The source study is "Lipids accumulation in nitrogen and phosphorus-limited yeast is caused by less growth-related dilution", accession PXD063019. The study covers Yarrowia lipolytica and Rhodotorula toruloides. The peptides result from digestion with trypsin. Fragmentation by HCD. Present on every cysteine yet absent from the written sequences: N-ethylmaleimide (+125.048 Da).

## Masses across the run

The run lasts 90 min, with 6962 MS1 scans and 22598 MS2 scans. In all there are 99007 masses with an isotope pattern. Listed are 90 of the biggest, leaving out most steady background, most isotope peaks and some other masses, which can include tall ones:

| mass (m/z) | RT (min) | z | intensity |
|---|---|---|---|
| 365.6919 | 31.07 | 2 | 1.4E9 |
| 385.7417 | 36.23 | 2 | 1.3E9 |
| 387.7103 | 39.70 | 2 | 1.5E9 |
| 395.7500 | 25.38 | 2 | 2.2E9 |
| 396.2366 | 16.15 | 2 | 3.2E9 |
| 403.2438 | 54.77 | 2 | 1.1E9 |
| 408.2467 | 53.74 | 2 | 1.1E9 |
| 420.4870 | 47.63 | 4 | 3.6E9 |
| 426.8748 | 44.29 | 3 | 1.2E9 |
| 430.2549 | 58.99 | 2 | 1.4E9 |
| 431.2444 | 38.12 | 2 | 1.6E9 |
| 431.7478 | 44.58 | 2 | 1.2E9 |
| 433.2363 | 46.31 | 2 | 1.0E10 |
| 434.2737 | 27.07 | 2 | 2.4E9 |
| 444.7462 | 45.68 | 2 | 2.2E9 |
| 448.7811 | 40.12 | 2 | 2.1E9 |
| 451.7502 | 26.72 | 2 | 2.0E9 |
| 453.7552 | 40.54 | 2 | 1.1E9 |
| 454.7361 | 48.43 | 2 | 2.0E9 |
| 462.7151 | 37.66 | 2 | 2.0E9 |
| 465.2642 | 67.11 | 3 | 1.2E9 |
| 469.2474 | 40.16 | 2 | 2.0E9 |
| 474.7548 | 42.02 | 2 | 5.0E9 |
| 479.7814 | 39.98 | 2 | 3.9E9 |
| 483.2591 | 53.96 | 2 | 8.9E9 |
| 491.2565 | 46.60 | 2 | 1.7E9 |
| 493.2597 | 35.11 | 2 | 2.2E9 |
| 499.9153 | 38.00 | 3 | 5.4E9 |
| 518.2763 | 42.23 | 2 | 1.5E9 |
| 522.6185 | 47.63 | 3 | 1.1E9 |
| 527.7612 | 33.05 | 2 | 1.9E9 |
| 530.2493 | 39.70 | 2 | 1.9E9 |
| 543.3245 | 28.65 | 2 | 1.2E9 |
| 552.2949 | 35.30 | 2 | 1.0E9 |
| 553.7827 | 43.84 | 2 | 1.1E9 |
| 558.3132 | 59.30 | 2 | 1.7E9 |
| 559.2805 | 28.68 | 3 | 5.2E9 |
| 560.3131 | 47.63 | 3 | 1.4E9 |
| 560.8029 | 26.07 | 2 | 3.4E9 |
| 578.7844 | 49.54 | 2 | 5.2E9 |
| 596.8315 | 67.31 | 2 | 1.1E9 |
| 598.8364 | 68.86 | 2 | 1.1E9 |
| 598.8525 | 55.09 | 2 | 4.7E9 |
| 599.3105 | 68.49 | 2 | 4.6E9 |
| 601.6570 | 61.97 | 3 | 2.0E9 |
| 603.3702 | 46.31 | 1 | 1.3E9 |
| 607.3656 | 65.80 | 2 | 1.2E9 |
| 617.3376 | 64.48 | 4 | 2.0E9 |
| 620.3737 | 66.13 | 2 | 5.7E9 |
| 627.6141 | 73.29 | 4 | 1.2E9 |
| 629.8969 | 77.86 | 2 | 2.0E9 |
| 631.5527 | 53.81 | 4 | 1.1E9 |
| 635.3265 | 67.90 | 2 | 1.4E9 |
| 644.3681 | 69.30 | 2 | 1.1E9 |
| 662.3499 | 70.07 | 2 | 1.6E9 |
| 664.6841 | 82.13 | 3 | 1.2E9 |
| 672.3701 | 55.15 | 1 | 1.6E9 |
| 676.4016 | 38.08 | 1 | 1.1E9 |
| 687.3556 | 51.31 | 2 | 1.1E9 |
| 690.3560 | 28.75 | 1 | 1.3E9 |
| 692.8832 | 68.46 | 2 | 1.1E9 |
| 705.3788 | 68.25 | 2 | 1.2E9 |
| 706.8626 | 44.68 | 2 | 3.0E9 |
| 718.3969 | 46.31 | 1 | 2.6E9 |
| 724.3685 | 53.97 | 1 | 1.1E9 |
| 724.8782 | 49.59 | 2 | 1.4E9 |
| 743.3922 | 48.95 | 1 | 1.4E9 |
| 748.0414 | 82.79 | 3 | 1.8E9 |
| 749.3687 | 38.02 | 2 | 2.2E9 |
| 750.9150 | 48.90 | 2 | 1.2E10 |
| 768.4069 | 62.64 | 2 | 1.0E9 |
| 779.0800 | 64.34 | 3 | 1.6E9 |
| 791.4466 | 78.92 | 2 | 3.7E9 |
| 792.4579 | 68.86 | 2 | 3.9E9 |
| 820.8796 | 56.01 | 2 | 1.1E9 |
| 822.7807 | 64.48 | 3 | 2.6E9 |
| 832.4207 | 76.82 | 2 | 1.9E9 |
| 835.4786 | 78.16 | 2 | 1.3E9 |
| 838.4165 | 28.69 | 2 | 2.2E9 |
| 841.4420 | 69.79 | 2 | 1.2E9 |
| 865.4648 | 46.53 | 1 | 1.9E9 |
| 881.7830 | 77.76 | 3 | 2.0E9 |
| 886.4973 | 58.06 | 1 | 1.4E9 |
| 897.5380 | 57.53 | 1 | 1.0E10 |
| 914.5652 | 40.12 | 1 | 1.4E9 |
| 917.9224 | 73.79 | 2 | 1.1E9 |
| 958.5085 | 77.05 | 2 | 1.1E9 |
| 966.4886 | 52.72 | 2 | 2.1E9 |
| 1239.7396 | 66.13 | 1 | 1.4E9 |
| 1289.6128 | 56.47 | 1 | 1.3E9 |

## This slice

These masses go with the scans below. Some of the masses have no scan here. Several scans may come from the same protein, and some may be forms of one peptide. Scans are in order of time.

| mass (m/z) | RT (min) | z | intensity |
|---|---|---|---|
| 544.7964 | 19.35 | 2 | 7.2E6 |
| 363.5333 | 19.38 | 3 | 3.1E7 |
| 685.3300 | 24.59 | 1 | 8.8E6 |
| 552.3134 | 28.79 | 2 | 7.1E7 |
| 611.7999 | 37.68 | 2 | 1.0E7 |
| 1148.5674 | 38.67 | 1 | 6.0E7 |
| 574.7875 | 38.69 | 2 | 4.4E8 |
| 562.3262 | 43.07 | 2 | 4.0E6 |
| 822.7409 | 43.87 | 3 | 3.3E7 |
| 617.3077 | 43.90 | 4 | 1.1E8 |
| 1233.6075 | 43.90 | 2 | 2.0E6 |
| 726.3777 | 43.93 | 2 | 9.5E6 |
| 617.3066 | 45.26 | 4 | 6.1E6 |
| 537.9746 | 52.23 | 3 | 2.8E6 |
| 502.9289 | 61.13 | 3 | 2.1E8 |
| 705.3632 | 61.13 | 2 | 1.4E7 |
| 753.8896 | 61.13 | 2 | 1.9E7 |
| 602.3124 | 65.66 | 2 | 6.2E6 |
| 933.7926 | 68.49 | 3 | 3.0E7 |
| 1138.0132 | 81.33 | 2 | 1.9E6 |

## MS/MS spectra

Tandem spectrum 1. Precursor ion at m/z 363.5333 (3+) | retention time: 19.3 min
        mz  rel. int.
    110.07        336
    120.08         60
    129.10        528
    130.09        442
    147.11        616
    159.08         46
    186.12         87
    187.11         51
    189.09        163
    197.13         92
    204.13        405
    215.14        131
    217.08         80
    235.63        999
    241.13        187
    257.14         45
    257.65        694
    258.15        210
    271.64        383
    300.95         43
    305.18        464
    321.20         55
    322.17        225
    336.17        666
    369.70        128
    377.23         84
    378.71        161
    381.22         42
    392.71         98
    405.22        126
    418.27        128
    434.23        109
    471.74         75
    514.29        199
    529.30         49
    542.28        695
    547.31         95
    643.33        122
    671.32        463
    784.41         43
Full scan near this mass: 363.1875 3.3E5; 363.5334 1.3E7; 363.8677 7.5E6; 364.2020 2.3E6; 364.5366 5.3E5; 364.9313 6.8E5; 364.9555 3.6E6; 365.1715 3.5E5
Fragment assignments:
147.11 y1 +K
204.13 y2 +G
305.18 y3 +T
418.27 y4 +I
547.31 y5 +E
258.15 b2 +TR
405.22 b3 +F
542.28 b4 +H
271.64 b4^2+
671.32 b5 +E
336.17 b5^2+
784.41 b6 +I
392.71 b6^2+
471.74 b8^2+ +TG
129.10 y1-H2O
130.09 y1-NH3
186.12 y2-H2O
187.11 y2-NH3
529.30 y5-H2O
241.13 b2-NH3
434.23 b7-H2O^2+
377.23 a3
514.29 a4
643.33 a5
159.08 internal TG
197.13 internal IT-H2O
215.14 internal IT
110.07 immonium H
120.08 immonium F
Peptide matches:
- TRFHEITGK (confidence 0.99)

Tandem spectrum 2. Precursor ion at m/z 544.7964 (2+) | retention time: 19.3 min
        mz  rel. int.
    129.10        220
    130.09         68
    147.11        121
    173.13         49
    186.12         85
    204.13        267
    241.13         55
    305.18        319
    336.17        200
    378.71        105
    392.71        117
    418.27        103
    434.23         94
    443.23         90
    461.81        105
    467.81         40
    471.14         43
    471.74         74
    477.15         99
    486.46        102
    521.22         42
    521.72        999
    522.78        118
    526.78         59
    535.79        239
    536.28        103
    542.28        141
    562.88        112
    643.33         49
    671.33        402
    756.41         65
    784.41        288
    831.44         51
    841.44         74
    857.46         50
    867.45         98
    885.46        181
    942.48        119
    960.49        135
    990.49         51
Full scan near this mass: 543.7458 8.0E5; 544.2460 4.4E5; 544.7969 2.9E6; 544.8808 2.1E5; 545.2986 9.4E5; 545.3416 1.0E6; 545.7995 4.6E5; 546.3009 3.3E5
Same neutral mass as scan 1, at another charge and at about the same time. Shared peaks include that scan's b5^2+, b6, b6^2+, b8^2+, y1, y2, y3 and y4.
Fragment assignments:
147.11 y1 +K
204.13 y2 +G
305.18 y3 +T
418.27 y4 +I
831.44 y7 +FHE
542.28 b4
671.33 b5 +E
336.17 b5^2+
784.41 b6 +I
392.71 b6^2+
885.46 b7 +T
443.23 b7^2+
942.48 b8 +G
471.74 b8^2+
129.10 y1-H2O
130.09 y1-NH3
186.12 y2-H2O
241.13 b2-NH3
867.45 b7-H2O
434.23 b7-H2O^2+
643.33 a5
756.41 a6
857.46 a7
535.79 p-H2O^2+
536.28 p-NH3^2+
Peptide matches:
- TRFHEITGK (confidence 0.99)

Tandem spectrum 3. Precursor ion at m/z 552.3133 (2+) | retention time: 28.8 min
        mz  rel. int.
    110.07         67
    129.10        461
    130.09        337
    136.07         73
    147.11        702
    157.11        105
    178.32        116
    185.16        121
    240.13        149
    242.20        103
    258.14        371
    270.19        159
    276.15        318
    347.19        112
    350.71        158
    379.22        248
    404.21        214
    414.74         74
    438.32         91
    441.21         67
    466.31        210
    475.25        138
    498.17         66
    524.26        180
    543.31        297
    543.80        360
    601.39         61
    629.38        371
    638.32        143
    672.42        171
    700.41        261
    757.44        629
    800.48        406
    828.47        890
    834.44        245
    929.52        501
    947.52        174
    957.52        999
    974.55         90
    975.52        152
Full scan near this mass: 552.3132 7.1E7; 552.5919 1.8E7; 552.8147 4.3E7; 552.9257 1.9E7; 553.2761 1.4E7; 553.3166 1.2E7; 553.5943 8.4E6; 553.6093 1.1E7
Fragment assignments:
147.11 y1 +K
276.15 y2 +E
347.19 y3 +A
404.21 y4 +G
475.25 y5 +A
638.32 y6 +Y
834.44 y8 +PV
947.52 y9 +I
270.19 b2 +RI
466.31 b4 +PV
629.38 b5 +Y
700.41 b6 +A
350.71 b6^2+
757.44 b7 +G
379.22 b7^2+
828.47 b8 +A
414.74 b8^2+
957.52 b9 +E
129.10 y1-H2O
130.09 y1-NH3
258.14 y2-H2O
242.20 a2
438.32 a4
672.42 a6
800.48 a8
929.52 a9
543.31 p-H2O^2+
543.80 p-NH3^2+
136.07 immonium Y
Peptide matches:
- RIPVYAGAEK (confidence 0.99)

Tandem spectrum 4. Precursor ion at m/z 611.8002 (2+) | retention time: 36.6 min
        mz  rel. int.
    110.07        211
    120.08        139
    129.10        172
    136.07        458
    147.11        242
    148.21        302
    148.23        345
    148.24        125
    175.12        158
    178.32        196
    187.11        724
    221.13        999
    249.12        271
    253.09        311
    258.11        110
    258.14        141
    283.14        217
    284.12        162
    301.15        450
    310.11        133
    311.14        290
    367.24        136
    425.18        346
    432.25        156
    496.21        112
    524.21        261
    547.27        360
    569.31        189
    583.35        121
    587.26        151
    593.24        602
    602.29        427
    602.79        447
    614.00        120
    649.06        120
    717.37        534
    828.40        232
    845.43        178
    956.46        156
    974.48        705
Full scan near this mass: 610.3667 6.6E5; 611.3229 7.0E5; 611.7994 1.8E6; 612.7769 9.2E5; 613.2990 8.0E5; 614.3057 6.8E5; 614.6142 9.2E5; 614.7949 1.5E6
Fragment assignments:
147.11 y1 +K
432.25 y4 +GVE
547.27 y5 +D
717.37 y7 +GI
845.43 y8 +Q
974.48 y9 +E
249.12 b2 +TF
129.10 y1-H2O
258.14 y2-H2O
828.40 y8-NH3
956.46 y9-H2O
221.13 a2
602.79 p-H2O^2+
120.08 immonium F
Peptide matches:
- TFEQGIDGVEK (confidence 0.99)

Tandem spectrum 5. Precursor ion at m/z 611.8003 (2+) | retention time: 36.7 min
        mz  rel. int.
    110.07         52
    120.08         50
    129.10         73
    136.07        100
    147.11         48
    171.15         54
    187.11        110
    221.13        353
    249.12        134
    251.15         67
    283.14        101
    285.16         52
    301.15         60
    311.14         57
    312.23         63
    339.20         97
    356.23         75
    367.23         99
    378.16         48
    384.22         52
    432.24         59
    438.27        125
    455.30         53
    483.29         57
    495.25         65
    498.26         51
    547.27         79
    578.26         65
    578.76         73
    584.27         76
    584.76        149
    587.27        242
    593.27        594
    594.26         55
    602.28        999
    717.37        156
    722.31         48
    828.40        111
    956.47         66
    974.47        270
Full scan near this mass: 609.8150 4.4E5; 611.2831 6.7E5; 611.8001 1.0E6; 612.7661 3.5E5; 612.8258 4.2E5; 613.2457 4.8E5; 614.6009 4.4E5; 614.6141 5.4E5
Same precursor as scan 4 and at about the same time. Shared peaks include scan 4's b2, y1, y4, y5, y7 and y9.
Fragment assignments:
147.11 y1 +K
432.24 y4 +GVE
547.27 y5 +D
717.37 y7 +GI
974.47 y9 +EQ
249.12 b2 +TF
378.16 b3 +E
129.10 y1-H2O
828.40 y8-NH3
956.47 y9-H2O
221.13 a2
120.08 immonium F
Peptide matches:
- TFEQGIDGVEK (confidence 0.99)

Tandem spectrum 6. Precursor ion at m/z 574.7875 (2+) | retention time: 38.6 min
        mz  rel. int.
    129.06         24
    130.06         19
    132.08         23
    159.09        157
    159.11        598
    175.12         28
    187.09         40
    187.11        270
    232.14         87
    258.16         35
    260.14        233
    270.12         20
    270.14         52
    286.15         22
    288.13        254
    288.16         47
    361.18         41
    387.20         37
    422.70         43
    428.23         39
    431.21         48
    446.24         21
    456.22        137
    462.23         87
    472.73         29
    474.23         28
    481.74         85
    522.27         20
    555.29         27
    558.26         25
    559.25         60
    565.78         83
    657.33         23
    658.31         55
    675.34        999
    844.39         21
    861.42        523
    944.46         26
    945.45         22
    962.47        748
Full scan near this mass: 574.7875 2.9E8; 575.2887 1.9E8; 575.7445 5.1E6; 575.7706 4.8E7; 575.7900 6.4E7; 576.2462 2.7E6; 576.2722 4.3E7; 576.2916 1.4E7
Fragment assignments:
175.12 y1 +R
232.14 y2 +G
361.18 y3 +E
462.23 y4 +T
675.34 y6 +VN
861.42 y7 +W
431.21 y7^2+
962.47 y8 +T
481.74 y8^2+
187.11 b2 +SV
474.23 b4 +TW
558.26 y5-H2O
559.25 y5-NH3
657.33 y6-H2O
658.31 y6-NH3
844.39 y7-NH3
422.70 y7-NH3^2+
944.46 y8-H2O
945.45 y8-NH3
472.73 y8-H2O^2+
522.27 y9-H2O^2+
270.14 b3-H2O
456.22 b4-H2O
555.29 b5-H2O
159.11 a2
446.24 a4
565.78 p-H2O^2+
258.16 internal WV-CO
260.14 internal TW-CO
286.15 internal WV
288.13 internal TW
387.20 internal VTW
159.09 immonium W
Peptide matches:
- SVTWVNTEGR (confidence 0.99)

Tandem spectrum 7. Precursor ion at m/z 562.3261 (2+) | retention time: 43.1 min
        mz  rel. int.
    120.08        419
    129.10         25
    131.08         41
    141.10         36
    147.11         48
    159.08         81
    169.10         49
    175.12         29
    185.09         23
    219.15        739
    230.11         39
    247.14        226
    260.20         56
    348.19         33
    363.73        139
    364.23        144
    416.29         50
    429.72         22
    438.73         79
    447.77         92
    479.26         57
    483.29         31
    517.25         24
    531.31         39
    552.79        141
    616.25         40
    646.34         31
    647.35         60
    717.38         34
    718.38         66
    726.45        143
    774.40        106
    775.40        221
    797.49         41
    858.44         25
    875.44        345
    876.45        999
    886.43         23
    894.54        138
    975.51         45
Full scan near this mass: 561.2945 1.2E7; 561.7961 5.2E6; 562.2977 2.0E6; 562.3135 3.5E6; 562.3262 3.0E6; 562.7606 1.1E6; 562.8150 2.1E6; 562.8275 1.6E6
Fragment assignments:
147.11 y1 +K
260.20 y2 +L
726.45 y8
363.73 y8^2+
797.49 y9 +A
894.54 y10 +P
447.77 y10^2+
483.29 y11^2+ +A
159.08 b2 +SA
230.11 b3 +A
129.10 y1-H2O
718.38 b9-H2O
131.08 a2
Peptide matches:
- SAAPAPIAGAGLK (confidence 0.99)

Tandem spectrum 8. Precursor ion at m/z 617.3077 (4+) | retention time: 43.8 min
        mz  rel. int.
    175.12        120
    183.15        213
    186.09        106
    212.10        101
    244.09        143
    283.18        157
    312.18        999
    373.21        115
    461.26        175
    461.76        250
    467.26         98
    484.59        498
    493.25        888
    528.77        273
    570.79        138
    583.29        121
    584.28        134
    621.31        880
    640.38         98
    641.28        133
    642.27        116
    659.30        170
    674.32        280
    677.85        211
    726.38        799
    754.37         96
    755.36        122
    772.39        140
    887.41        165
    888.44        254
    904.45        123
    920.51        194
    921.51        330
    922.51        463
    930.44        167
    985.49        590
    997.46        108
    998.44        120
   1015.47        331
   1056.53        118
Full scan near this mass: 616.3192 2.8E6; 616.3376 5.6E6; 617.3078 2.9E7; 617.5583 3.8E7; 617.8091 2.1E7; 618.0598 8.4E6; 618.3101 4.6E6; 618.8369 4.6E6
Fragment assignments:
175.12 y1 +R
312.18 y2 +H
583.29 y5 +GVD
888.44 y8 +PAH
985.49 y9 +P
493.25 y9^2+
1056.53 y10 +A
528.77 y10^2+
621.31 y12^2+ +GQ
677.85 y13^2+ +L
726.38 y14^2+ +P
484.59 y14^3+
659.30 b7
772.39 b8 +L
887.41 b9 +D
1015.47 b10 +Q
584.28 y11-NH3^2+
641.28 b7-H2O
642.27 b7-NH3
754.37 b8-H2O
755.36 b8-NH3
997.46 b10-H2O
998.44 b10-NH3
186.09 internal GQ
244.09 internal DQ
467.26 internal PLGQA
Peptide matches:
- LGSDNTALDQPLGQAPPAHGVDHR (confidence 0.99)

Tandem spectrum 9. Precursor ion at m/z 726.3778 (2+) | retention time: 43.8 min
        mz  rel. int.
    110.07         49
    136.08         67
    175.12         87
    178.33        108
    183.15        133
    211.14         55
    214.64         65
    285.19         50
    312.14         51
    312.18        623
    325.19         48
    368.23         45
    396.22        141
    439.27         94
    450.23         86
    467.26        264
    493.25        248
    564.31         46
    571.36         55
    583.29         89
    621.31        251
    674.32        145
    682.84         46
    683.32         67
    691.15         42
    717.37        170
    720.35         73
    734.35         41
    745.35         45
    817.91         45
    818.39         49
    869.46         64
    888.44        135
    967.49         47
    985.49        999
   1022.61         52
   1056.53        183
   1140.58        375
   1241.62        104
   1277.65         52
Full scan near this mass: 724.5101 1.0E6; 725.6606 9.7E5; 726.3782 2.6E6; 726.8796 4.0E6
Compared with scan 8, the neutral mass is about 1014.46 Da lighter. Recurring here: scan 8's y1, y2, y5, y8, y9, y9^2+, y10 and y12^2+.
Fragment assignments:
175.12 y1 +R
312.18 y2 +H
583.29 y5 +GVD
720.35 y6 +H
888.44 y8 +PA
985.49 y9 +P
493.25 y9^2+
1056.53 y10 +A
1241.62 y12 +GQ
621.31 y12^2+
211.14 b2 +PL
396.22 b4 +GQ
467.26 b5 +A
564.31 b6 +P
869.46 b9 +PAH
1140.58 b12 +GVD
967.49 y9-H2O
450.23 b5-NH3
183.15 a2
368.23 a4
439.27 a5
717.37 p-H2O^2+
110.07 immonium H
Peptide matches:
- PLGQAPPAHGVDHR (confidence 0.99)

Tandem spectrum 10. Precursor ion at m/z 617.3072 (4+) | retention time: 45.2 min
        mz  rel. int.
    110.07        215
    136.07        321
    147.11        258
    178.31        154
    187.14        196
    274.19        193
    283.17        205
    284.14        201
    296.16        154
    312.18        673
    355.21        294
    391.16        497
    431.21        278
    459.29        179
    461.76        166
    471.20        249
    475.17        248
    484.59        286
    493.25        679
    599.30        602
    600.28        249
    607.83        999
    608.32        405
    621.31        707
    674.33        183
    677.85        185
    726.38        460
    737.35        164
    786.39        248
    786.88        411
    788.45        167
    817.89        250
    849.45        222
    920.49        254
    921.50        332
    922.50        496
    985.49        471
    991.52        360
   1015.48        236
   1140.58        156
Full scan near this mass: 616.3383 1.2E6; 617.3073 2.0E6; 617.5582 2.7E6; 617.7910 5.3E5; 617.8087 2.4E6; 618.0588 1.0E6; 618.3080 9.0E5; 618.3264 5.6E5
The same precursor as scan 8. The peaks in common include that scan's b10, y2, y9, y9^2+, y12^2+, y13^2+, y14^2+ and y14^3+.
Fragment assignments:
312.18 y2 +HR
985.49 y9
493.25 y9^2+
621.31 y12^2+ +GQA
677.85 y13^2+ +L
726.38 y14^2+ +P
484.59 y14^3+
1015.48 b10
110.07 immonium H
Peptide matches:
- LGSDNTALDQPLGQAPPAHGVDHR (confidence 0.60)

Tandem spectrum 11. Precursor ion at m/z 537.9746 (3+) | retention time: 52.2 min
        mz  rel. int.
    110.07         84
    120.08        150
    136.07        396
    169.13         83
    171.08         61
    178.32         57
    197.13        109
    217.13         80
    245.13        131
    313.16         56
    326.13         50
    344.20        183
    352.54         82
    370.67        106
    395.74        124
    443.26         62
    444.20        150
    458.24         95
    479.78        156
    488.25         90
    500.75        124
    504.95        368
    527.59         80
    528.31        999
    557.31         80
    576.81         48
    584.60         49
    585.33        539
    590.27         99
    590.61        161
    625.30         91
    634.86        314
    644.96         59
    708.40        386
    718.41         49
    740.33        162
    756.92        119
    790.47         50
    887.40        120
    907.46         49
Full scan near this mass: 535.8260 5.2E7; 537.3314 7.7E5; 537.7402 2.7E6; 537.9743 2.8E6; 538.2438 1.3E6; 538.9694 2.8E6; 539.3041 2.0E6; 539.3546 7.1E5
Fragment assignments:
790.47 y7
395.74 y7^2+
479.78 y9^2+ +PA
528.31 y10^2+ +P
585.33 y11^2+ +N
634.86 y12^2+ +V
708.40 y13^2+ +F
756.92 y14^2+ +P
504.95 y14^3+
197.13 b2 +VP
344.20 b3 +F
443.26 b4 +V
557.31 b5 +N
576.81 y11-NH3^2+
169.13 a2
217.13 internal PF-CO
245.13 internal PF
458.24 internal PFVN
120.08 immonium F
Peptide matches:
- VPFVNPPAPPAPRPR (confidence 0.99)

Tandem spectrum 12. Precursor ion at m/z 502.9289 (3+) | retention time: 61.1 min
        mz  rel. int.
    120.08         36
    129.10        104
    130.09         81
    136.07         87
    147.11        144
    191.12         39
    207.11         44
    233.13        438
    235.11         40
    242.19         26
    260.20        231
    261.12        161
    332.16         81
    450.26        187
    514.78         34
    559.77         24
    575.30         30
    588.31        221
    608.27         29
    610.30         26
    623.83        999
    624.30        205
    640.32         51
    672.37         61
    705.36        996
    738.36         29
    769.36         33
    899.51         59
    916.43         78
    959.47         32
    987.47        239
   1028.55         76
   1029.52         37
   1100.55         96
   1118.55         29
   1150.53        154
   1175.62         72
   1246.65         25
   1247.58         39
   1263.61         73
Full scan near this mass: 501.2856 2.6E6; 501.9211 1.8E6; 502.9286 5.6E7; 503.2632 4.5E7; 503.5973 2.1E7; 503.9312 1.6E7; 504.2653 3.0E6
Fragment assignments:
147.11 y1 +K
260.20 y2 +L
672.37 y5 +PWE
899.51 y7 +AR
450.26 y7^2+
1028.55 y8 +E
514.78 y8^2+
1175.62 y9 +F
588.31 y9^2+
1246.65 y10 +A
623.83 y10^2+
705.36 y11^2+ +Y
261.12 b2 +PY
332.16 b3 +A
608.27 b5 +FE
1118.55 b9
559.77 b9^2+
1247.58 b10 +E
129.10 y1-H2O
130.09 y1-NH3
242.19 y2-H2O
233.13 a2
207.11 internal YA-CO
235.11 internal YA
120.08 immonium F
136.07 immonium Y
Peptide matches:
- PYAFEARPWELK (confidence 0.99)

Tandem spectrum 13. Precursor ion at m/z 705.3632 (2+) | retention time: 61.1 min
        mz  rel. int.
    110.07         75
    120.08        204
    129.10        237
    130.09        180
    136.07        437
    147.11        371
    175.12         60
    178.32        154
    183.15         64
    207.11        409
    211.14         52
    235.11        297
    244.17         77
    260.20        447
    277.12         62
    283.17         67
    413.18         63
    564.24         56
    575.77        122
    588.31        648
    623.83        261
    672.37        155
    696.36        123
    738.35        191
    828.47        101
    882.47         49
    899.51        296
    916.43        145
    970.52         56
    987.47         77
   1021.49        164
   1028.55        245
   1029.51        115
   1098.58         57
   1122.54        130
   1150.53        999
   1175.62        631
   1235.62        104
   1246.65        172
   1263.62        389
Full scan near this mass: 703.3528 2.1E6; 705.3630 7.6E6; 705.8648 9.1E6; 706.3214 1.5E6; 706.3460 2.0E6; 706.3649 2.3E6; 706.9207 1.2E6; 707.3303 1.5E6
Against scan 12, the neutral mass is about 97.05 Da lighter. The two peak together, so the shorter may have broken off the longer in the ion source. Recurring here: scan 12's y2, y5, y7, y8, y9, y9^2+, y10 and y10^2+. Moved by the same mass: that scan's b3 to 235.11 (b2 here), b9 to 1021.49 (b8 here), b10 to 1150.53 (b9 here).
Fragment assignments:
147.11 y1 +K
260.20 y2 +L
672.37 y5 +PWE
828.47 y6 +R
899.51 y7 +A
1028.55 y8 +E
1175.62 y9 +F
588.31 y9^2+
1246.65 y10 +A
623.83 y10^2+
235.11 b2 +YA
738.35 b6
1021.49 b8 +PW
1150.53 b9 +E
575.77 b9^2+
1263.62 b10 +L
129.10 y1-H2O
130.09 y1-NH3
882.47 y7-NH3
564.24 b5-H2O
207.11 a2
1122.54 a9
1235.62 a10
696.36 p-H2O^2+
277.12 internal FE
413.18 internal PWE
120.08 immonium F
136.07 immonium Y
Peptide matches:
- YAFEARPWELK (confidence 0.99)

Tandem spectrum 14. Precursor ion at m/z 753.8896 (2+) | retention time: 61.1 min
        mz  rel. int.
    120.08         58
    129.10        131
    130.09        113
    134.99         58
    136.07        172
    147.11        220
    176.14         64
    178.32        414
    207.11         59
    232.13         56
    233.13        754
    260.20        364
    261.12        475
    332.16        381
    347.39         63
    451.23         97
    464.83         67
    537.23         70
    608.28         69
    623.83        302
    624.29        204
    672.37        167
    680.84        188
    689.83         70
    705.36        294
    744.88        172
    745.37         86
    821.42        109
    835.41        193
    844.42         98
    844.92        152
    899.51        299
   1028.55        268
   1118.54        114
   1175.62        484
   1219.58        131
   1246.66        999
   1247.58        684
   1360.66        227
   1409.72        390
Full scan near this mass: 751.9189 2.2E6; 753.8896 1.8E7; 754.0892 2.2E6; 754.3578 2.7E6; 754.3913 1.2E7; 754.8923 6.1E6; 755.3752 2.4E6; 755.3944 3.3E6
Same neutral mass as scan 12, in a different charge state and at about the same time. Shared peaks include scan 12's y2, y5, y7, y8, y9, y10, y10^2+ and y11^2+.
Fragment assignments:
147.11 y1 +K
260.20 y2 +L
672.37 y5 +PWE
899.51 y7 +AR
1028.55 y8 +E
1175.62 y9 +F
1246.66 y10 +A
623.83 y10^2+
1409.72 y11 +Y
705.36 y11^2+
261.12 b2 +PY
332.16 b3 +A
835.41 b7
1118.54 b9 +PW
1247.58 b10 +E
624.29 b10^2+
1360.66 b11 +L
680.84 b11^2+
129.10 y1-H2O
130.09 y1-NH3
233.13 a2
1219.58 a10
744.88 p-H2O^2+
745.37 p-NH3^2+
120.08 immonium F
136.07 immonium Y
Peptide matches:
- PYAFEARPWELK (confidence 0.99)

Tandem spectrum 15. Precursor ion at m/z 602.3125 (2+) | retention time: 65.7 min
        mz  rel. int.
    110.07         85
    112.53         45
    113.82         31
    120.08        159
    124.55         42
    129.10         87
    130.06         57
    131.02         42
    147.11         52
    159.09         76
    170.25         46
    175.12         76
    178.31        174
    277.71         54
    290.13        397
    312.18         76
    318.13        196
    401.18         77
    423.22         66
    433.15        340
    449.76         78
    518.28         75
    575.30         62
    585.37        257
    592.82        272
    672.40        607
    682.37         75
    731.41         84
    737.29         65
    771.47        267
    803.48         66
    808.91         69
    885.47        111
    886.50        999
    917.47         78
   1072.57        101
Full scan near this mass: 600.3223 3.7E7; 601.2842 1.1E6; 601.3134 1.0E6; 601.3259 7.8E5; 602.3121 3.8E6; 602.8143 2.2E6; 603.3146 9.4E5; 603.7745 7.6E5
Fragment assignments:
175.12 y1 +R
585.37 y5
672.40 y6 +S
771.47 y7 +V
886.50 y8 +D
1072.57 y9 +W
318.13 b2 +MW
433.15 b3 +D
290.13 a2
401.18 internal WDV
159.09 immonium W
Peptide matches:
- MWDVSPTLVR (confidence 0.99)

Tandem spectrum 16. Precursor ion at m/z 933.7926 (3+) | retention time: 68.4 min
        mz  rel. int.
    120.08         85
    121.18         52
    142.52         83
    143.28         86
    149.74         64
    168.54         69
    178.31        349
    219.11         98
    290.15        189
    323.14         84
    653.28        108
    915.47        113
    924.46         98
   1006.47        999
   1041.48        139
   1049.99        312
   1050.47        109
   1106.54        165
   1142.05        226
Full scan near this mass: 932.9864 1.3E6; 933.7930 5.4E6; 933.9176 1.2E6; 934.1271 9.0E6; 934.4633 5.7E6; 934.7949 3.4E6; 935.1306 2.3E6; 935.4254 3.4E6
Fragment assignments:
653.28 y5
1006.47 y18^2+
1049.99 y19^2+ +S
1106.54 y20^2+ +L
1142.05 y21^2+ +A
219.11 b2 +AF
1041.48 y19-NH3^2+
120.08 immonium F
Peptide matches:
- AFQGLALSPPSSTATQQNPLHSDEFR (confidence 0.60)

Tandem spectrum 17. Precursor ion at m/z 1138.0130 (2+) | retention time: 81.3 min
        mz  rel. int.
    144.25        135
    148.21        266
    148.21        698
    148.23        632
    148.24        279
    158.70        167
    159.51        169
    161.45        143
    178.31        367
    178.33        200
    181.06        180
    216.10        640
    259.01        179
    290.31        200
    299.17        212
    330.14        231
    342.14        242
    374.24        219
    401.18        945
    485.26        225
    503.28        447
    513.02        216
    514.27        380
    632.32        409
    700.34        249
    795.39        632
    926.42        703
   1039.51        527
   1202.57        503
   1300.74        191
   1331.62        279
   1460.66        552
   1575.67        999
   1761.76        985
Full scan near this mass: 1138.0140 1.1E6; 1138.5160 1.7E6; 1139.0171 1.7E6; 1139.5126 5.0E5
Fragment assignments:
374.24 y3 +VQK
503.28 y4 +E
632.32 y5 +E
795.39 y6 +Y
926.42 y7 +M
1039.51 y8 +L
1202.57 y9 +Y
1331.62 y10 +E
1460.66 y11 +E
1575.67 y12 +D
1761.76 y13 +W
216.10 b2 +SQ
330.14 b3 +N
401.18 b4 +A
700.34 b6 +LW
299.17 internal NAL
Peptide matches:
- SQNALWDEEYLMYEEVQK (confidence 0.99)

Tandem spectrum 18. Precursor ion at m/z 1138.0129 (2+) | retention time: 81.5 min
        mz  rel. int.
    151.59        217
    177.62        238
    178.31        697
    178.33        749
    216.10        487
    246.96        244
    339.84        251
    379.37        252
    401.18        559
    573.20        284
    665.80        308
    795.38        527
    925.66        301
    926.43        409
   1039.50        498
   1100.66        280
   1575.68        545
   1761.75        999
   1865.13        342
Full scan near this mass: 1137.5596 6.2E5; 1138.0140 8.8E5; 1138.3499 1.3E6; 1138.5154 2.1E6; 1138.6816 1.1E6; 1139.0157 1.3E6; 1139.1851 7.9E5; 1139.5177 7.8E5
The same precursor as scan 17 and at about the same time. The peaks in common include scan 17's b2, b4, y6, y7, y8, y12 and y13.
Fragment assignments:
795.38 y6
926.43 y7 +M
1039.50 y8 +L
1575.68 y12
1761.75 y13 +W
216.10 b2 +SQ
401.18 b4 +NA
Peptide matches:
- SQNALWDEEYLMYEEVQK (confidence 0.90)

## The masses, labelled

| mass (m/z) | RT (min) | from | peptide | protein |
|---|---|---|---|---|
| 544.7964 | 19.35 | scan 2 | TRFHEITGK | NADH-ubiquinone oxidoreductase 78 kDa subunit, mitochondrial (A0A0K3CAL9) |
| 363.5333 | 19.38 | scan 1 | TRFHEITGK | NADH-ubiquinone oxidoreductase 78 kDa subunit, mitochondrial (A0A0K3CAL9) |
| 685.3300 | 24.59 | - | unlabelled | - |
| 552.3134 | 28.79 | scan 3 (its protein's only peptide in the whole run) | RIPVYAGAEK | RHTO0S01e10638g1_1 (A0A061AMN0) (rests on one peptide) |
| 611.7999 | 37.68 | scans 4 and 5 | TFEQGIDGVEK | NADH-ubiquinone oxidoreductase 78 kDa subunit, mitochondrial (A0A0K3CAL9) |
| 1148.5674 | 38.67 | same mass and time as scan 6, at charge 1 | SVTWVNTEGR | NADH-ubiquinone oxidoreductase 78 kDa subunit, mitochondrial (A0A0K3CAL9) |
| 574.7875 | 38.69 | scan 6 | SVTWVNTEGR | NADH-ubiquinone oxidoreductase 78 kDa subunit, mitochondrial (A0A0K3CAL9) |
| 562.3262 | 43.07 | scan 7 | SAAPAPIAGAGLK | BY PROTMAP: gi|472581502|gb|EMS19236.1| peptidyl-prolyl cis-trans isomerase-like 2 [Rhodosporidium toruloides NP11] gi|647397046|emb|CDR39813.1| RHTO0S04e10000g1_1 [Rhodosporidium toruloides] (A0A0K3CBM7) |
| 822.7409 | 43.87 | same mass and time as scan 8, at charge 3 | LGSDNTALDQPLGQAPPAHGVDHR | NADH-ubiquinone oxidoreductase 78 kDa subunit, mitochondrial (A0A0K3CAL9) |
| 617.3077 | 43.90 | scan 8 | LGSDNTALDQPLGQAPPAHGVDHR | NADH-ubiquinone oxidoreductase 78 kDa subunit, mitochondrial (A0A0K3CAL9) |
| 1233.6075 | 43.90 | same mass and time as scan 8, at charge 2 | LGSDNTALDQPLGQAPPAHGVDHR | NADH-ubiquinone oxidoreductase 78 kDa subunit, mitochondrial (A0A0K3CAL9) |
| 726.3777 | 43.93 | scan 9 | PLGQAPPAHGVDHR | NADH-ubiquinone oxidoreductase 78 kDa subunit, mitochondrial (A0A0K3CAL9) |
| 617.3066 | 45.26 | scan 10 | LGSDNTALDQPLGQAPPAHGVDHR (uncertain) | NADH-ubiquinone oxidoreductase 78 kDa subunit, mitochondrial (A0A0K3CAL9), if the peptide is right |
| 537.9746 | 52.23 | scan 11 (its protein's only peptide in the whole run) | VPFVNPPAPPAPRPR | BY PROTMAP: gi|647399992|emb|CDR45043.1| RHTO0S10e04456g1_1 [Rhodosporidium toruloides] (A0A0K3CCG6) (rests on one peptide) |
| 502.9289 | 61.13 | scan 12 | PYAFEARPWELK | NADH-ubiquinone oxidoreductase 78 kDa subunit, mitochondrial (A0A0K3CAL9) |
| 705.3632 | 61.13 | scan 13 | YAFEARPWELK | NADH-ubiquinone oxidoreductase 78 kDa subunit, mitochondrial (A0A0K3CAL9) |
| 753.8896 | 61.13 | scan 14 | PYAFEARPWELK | NADH-ubiquinone oxidoreductase 78 kDa subunit, mitochondrial (A0A0K3CAL9) |
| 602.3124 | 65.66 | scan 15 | MWDVSPTLVR | NADH-ubiquinone oxidoreductase 78 kDa subunit, mitochondrial (A0A0K3CAL9) |
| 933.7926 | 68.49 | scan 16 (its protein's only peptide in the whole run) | AFQGLALSPPSSTATQQNPLHSDEFR (uncertain) | Proteophosphoglycan 5 (A0A2T0ACT4), if the peptide is right (rests on one peptide) |
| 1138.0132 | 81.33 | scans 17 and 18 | SQNALWDEEYLMYEEVQK | BY PROTMAP: gi|472581502|gb|EMS19236.1| peptidyl-prolyl cis-trans isomerase-like 2 [Rhodosporidium toruloides NP11] gi|647397046|emb|CDR39813.1| RHTO0S04e10000g1_1 [Rhodosporidium toruloides] (A0A0K3CBM7) |

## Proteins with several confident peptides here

- Scans 1, 2, 4, 5, 6, 8, 9, 12, 13, 14 and 15: 8 peptides of NADH-ubiquinone oxidoreductase 78 kDa subunit, mitochondrial (FGENESH: predicted gene_3.235, A0A0K3CAL9). These scans cover residues 180-188, 266-277, 393-416, 624-633, 677-686 and 750-760 of its 778 residues. Scan 10 may belong here too.
- Scans 7, 17 and 18: 2 peptides of BY PROTMAP: gi|472581502|gb|EMS19236.1| peptidyl-prolyl cis-trans isomerase-like 2 [Rhodosporidium toruloides NP11] gi|647397046|emb|CDR39813.1| RHTO0S04e10000g1_1 [Rhodosporidium toruloides] (FGENESH: predicted gene_1.407, A0A0K3CBM7). These scans cover residues 269-286 and 519-531 of its 571 residues.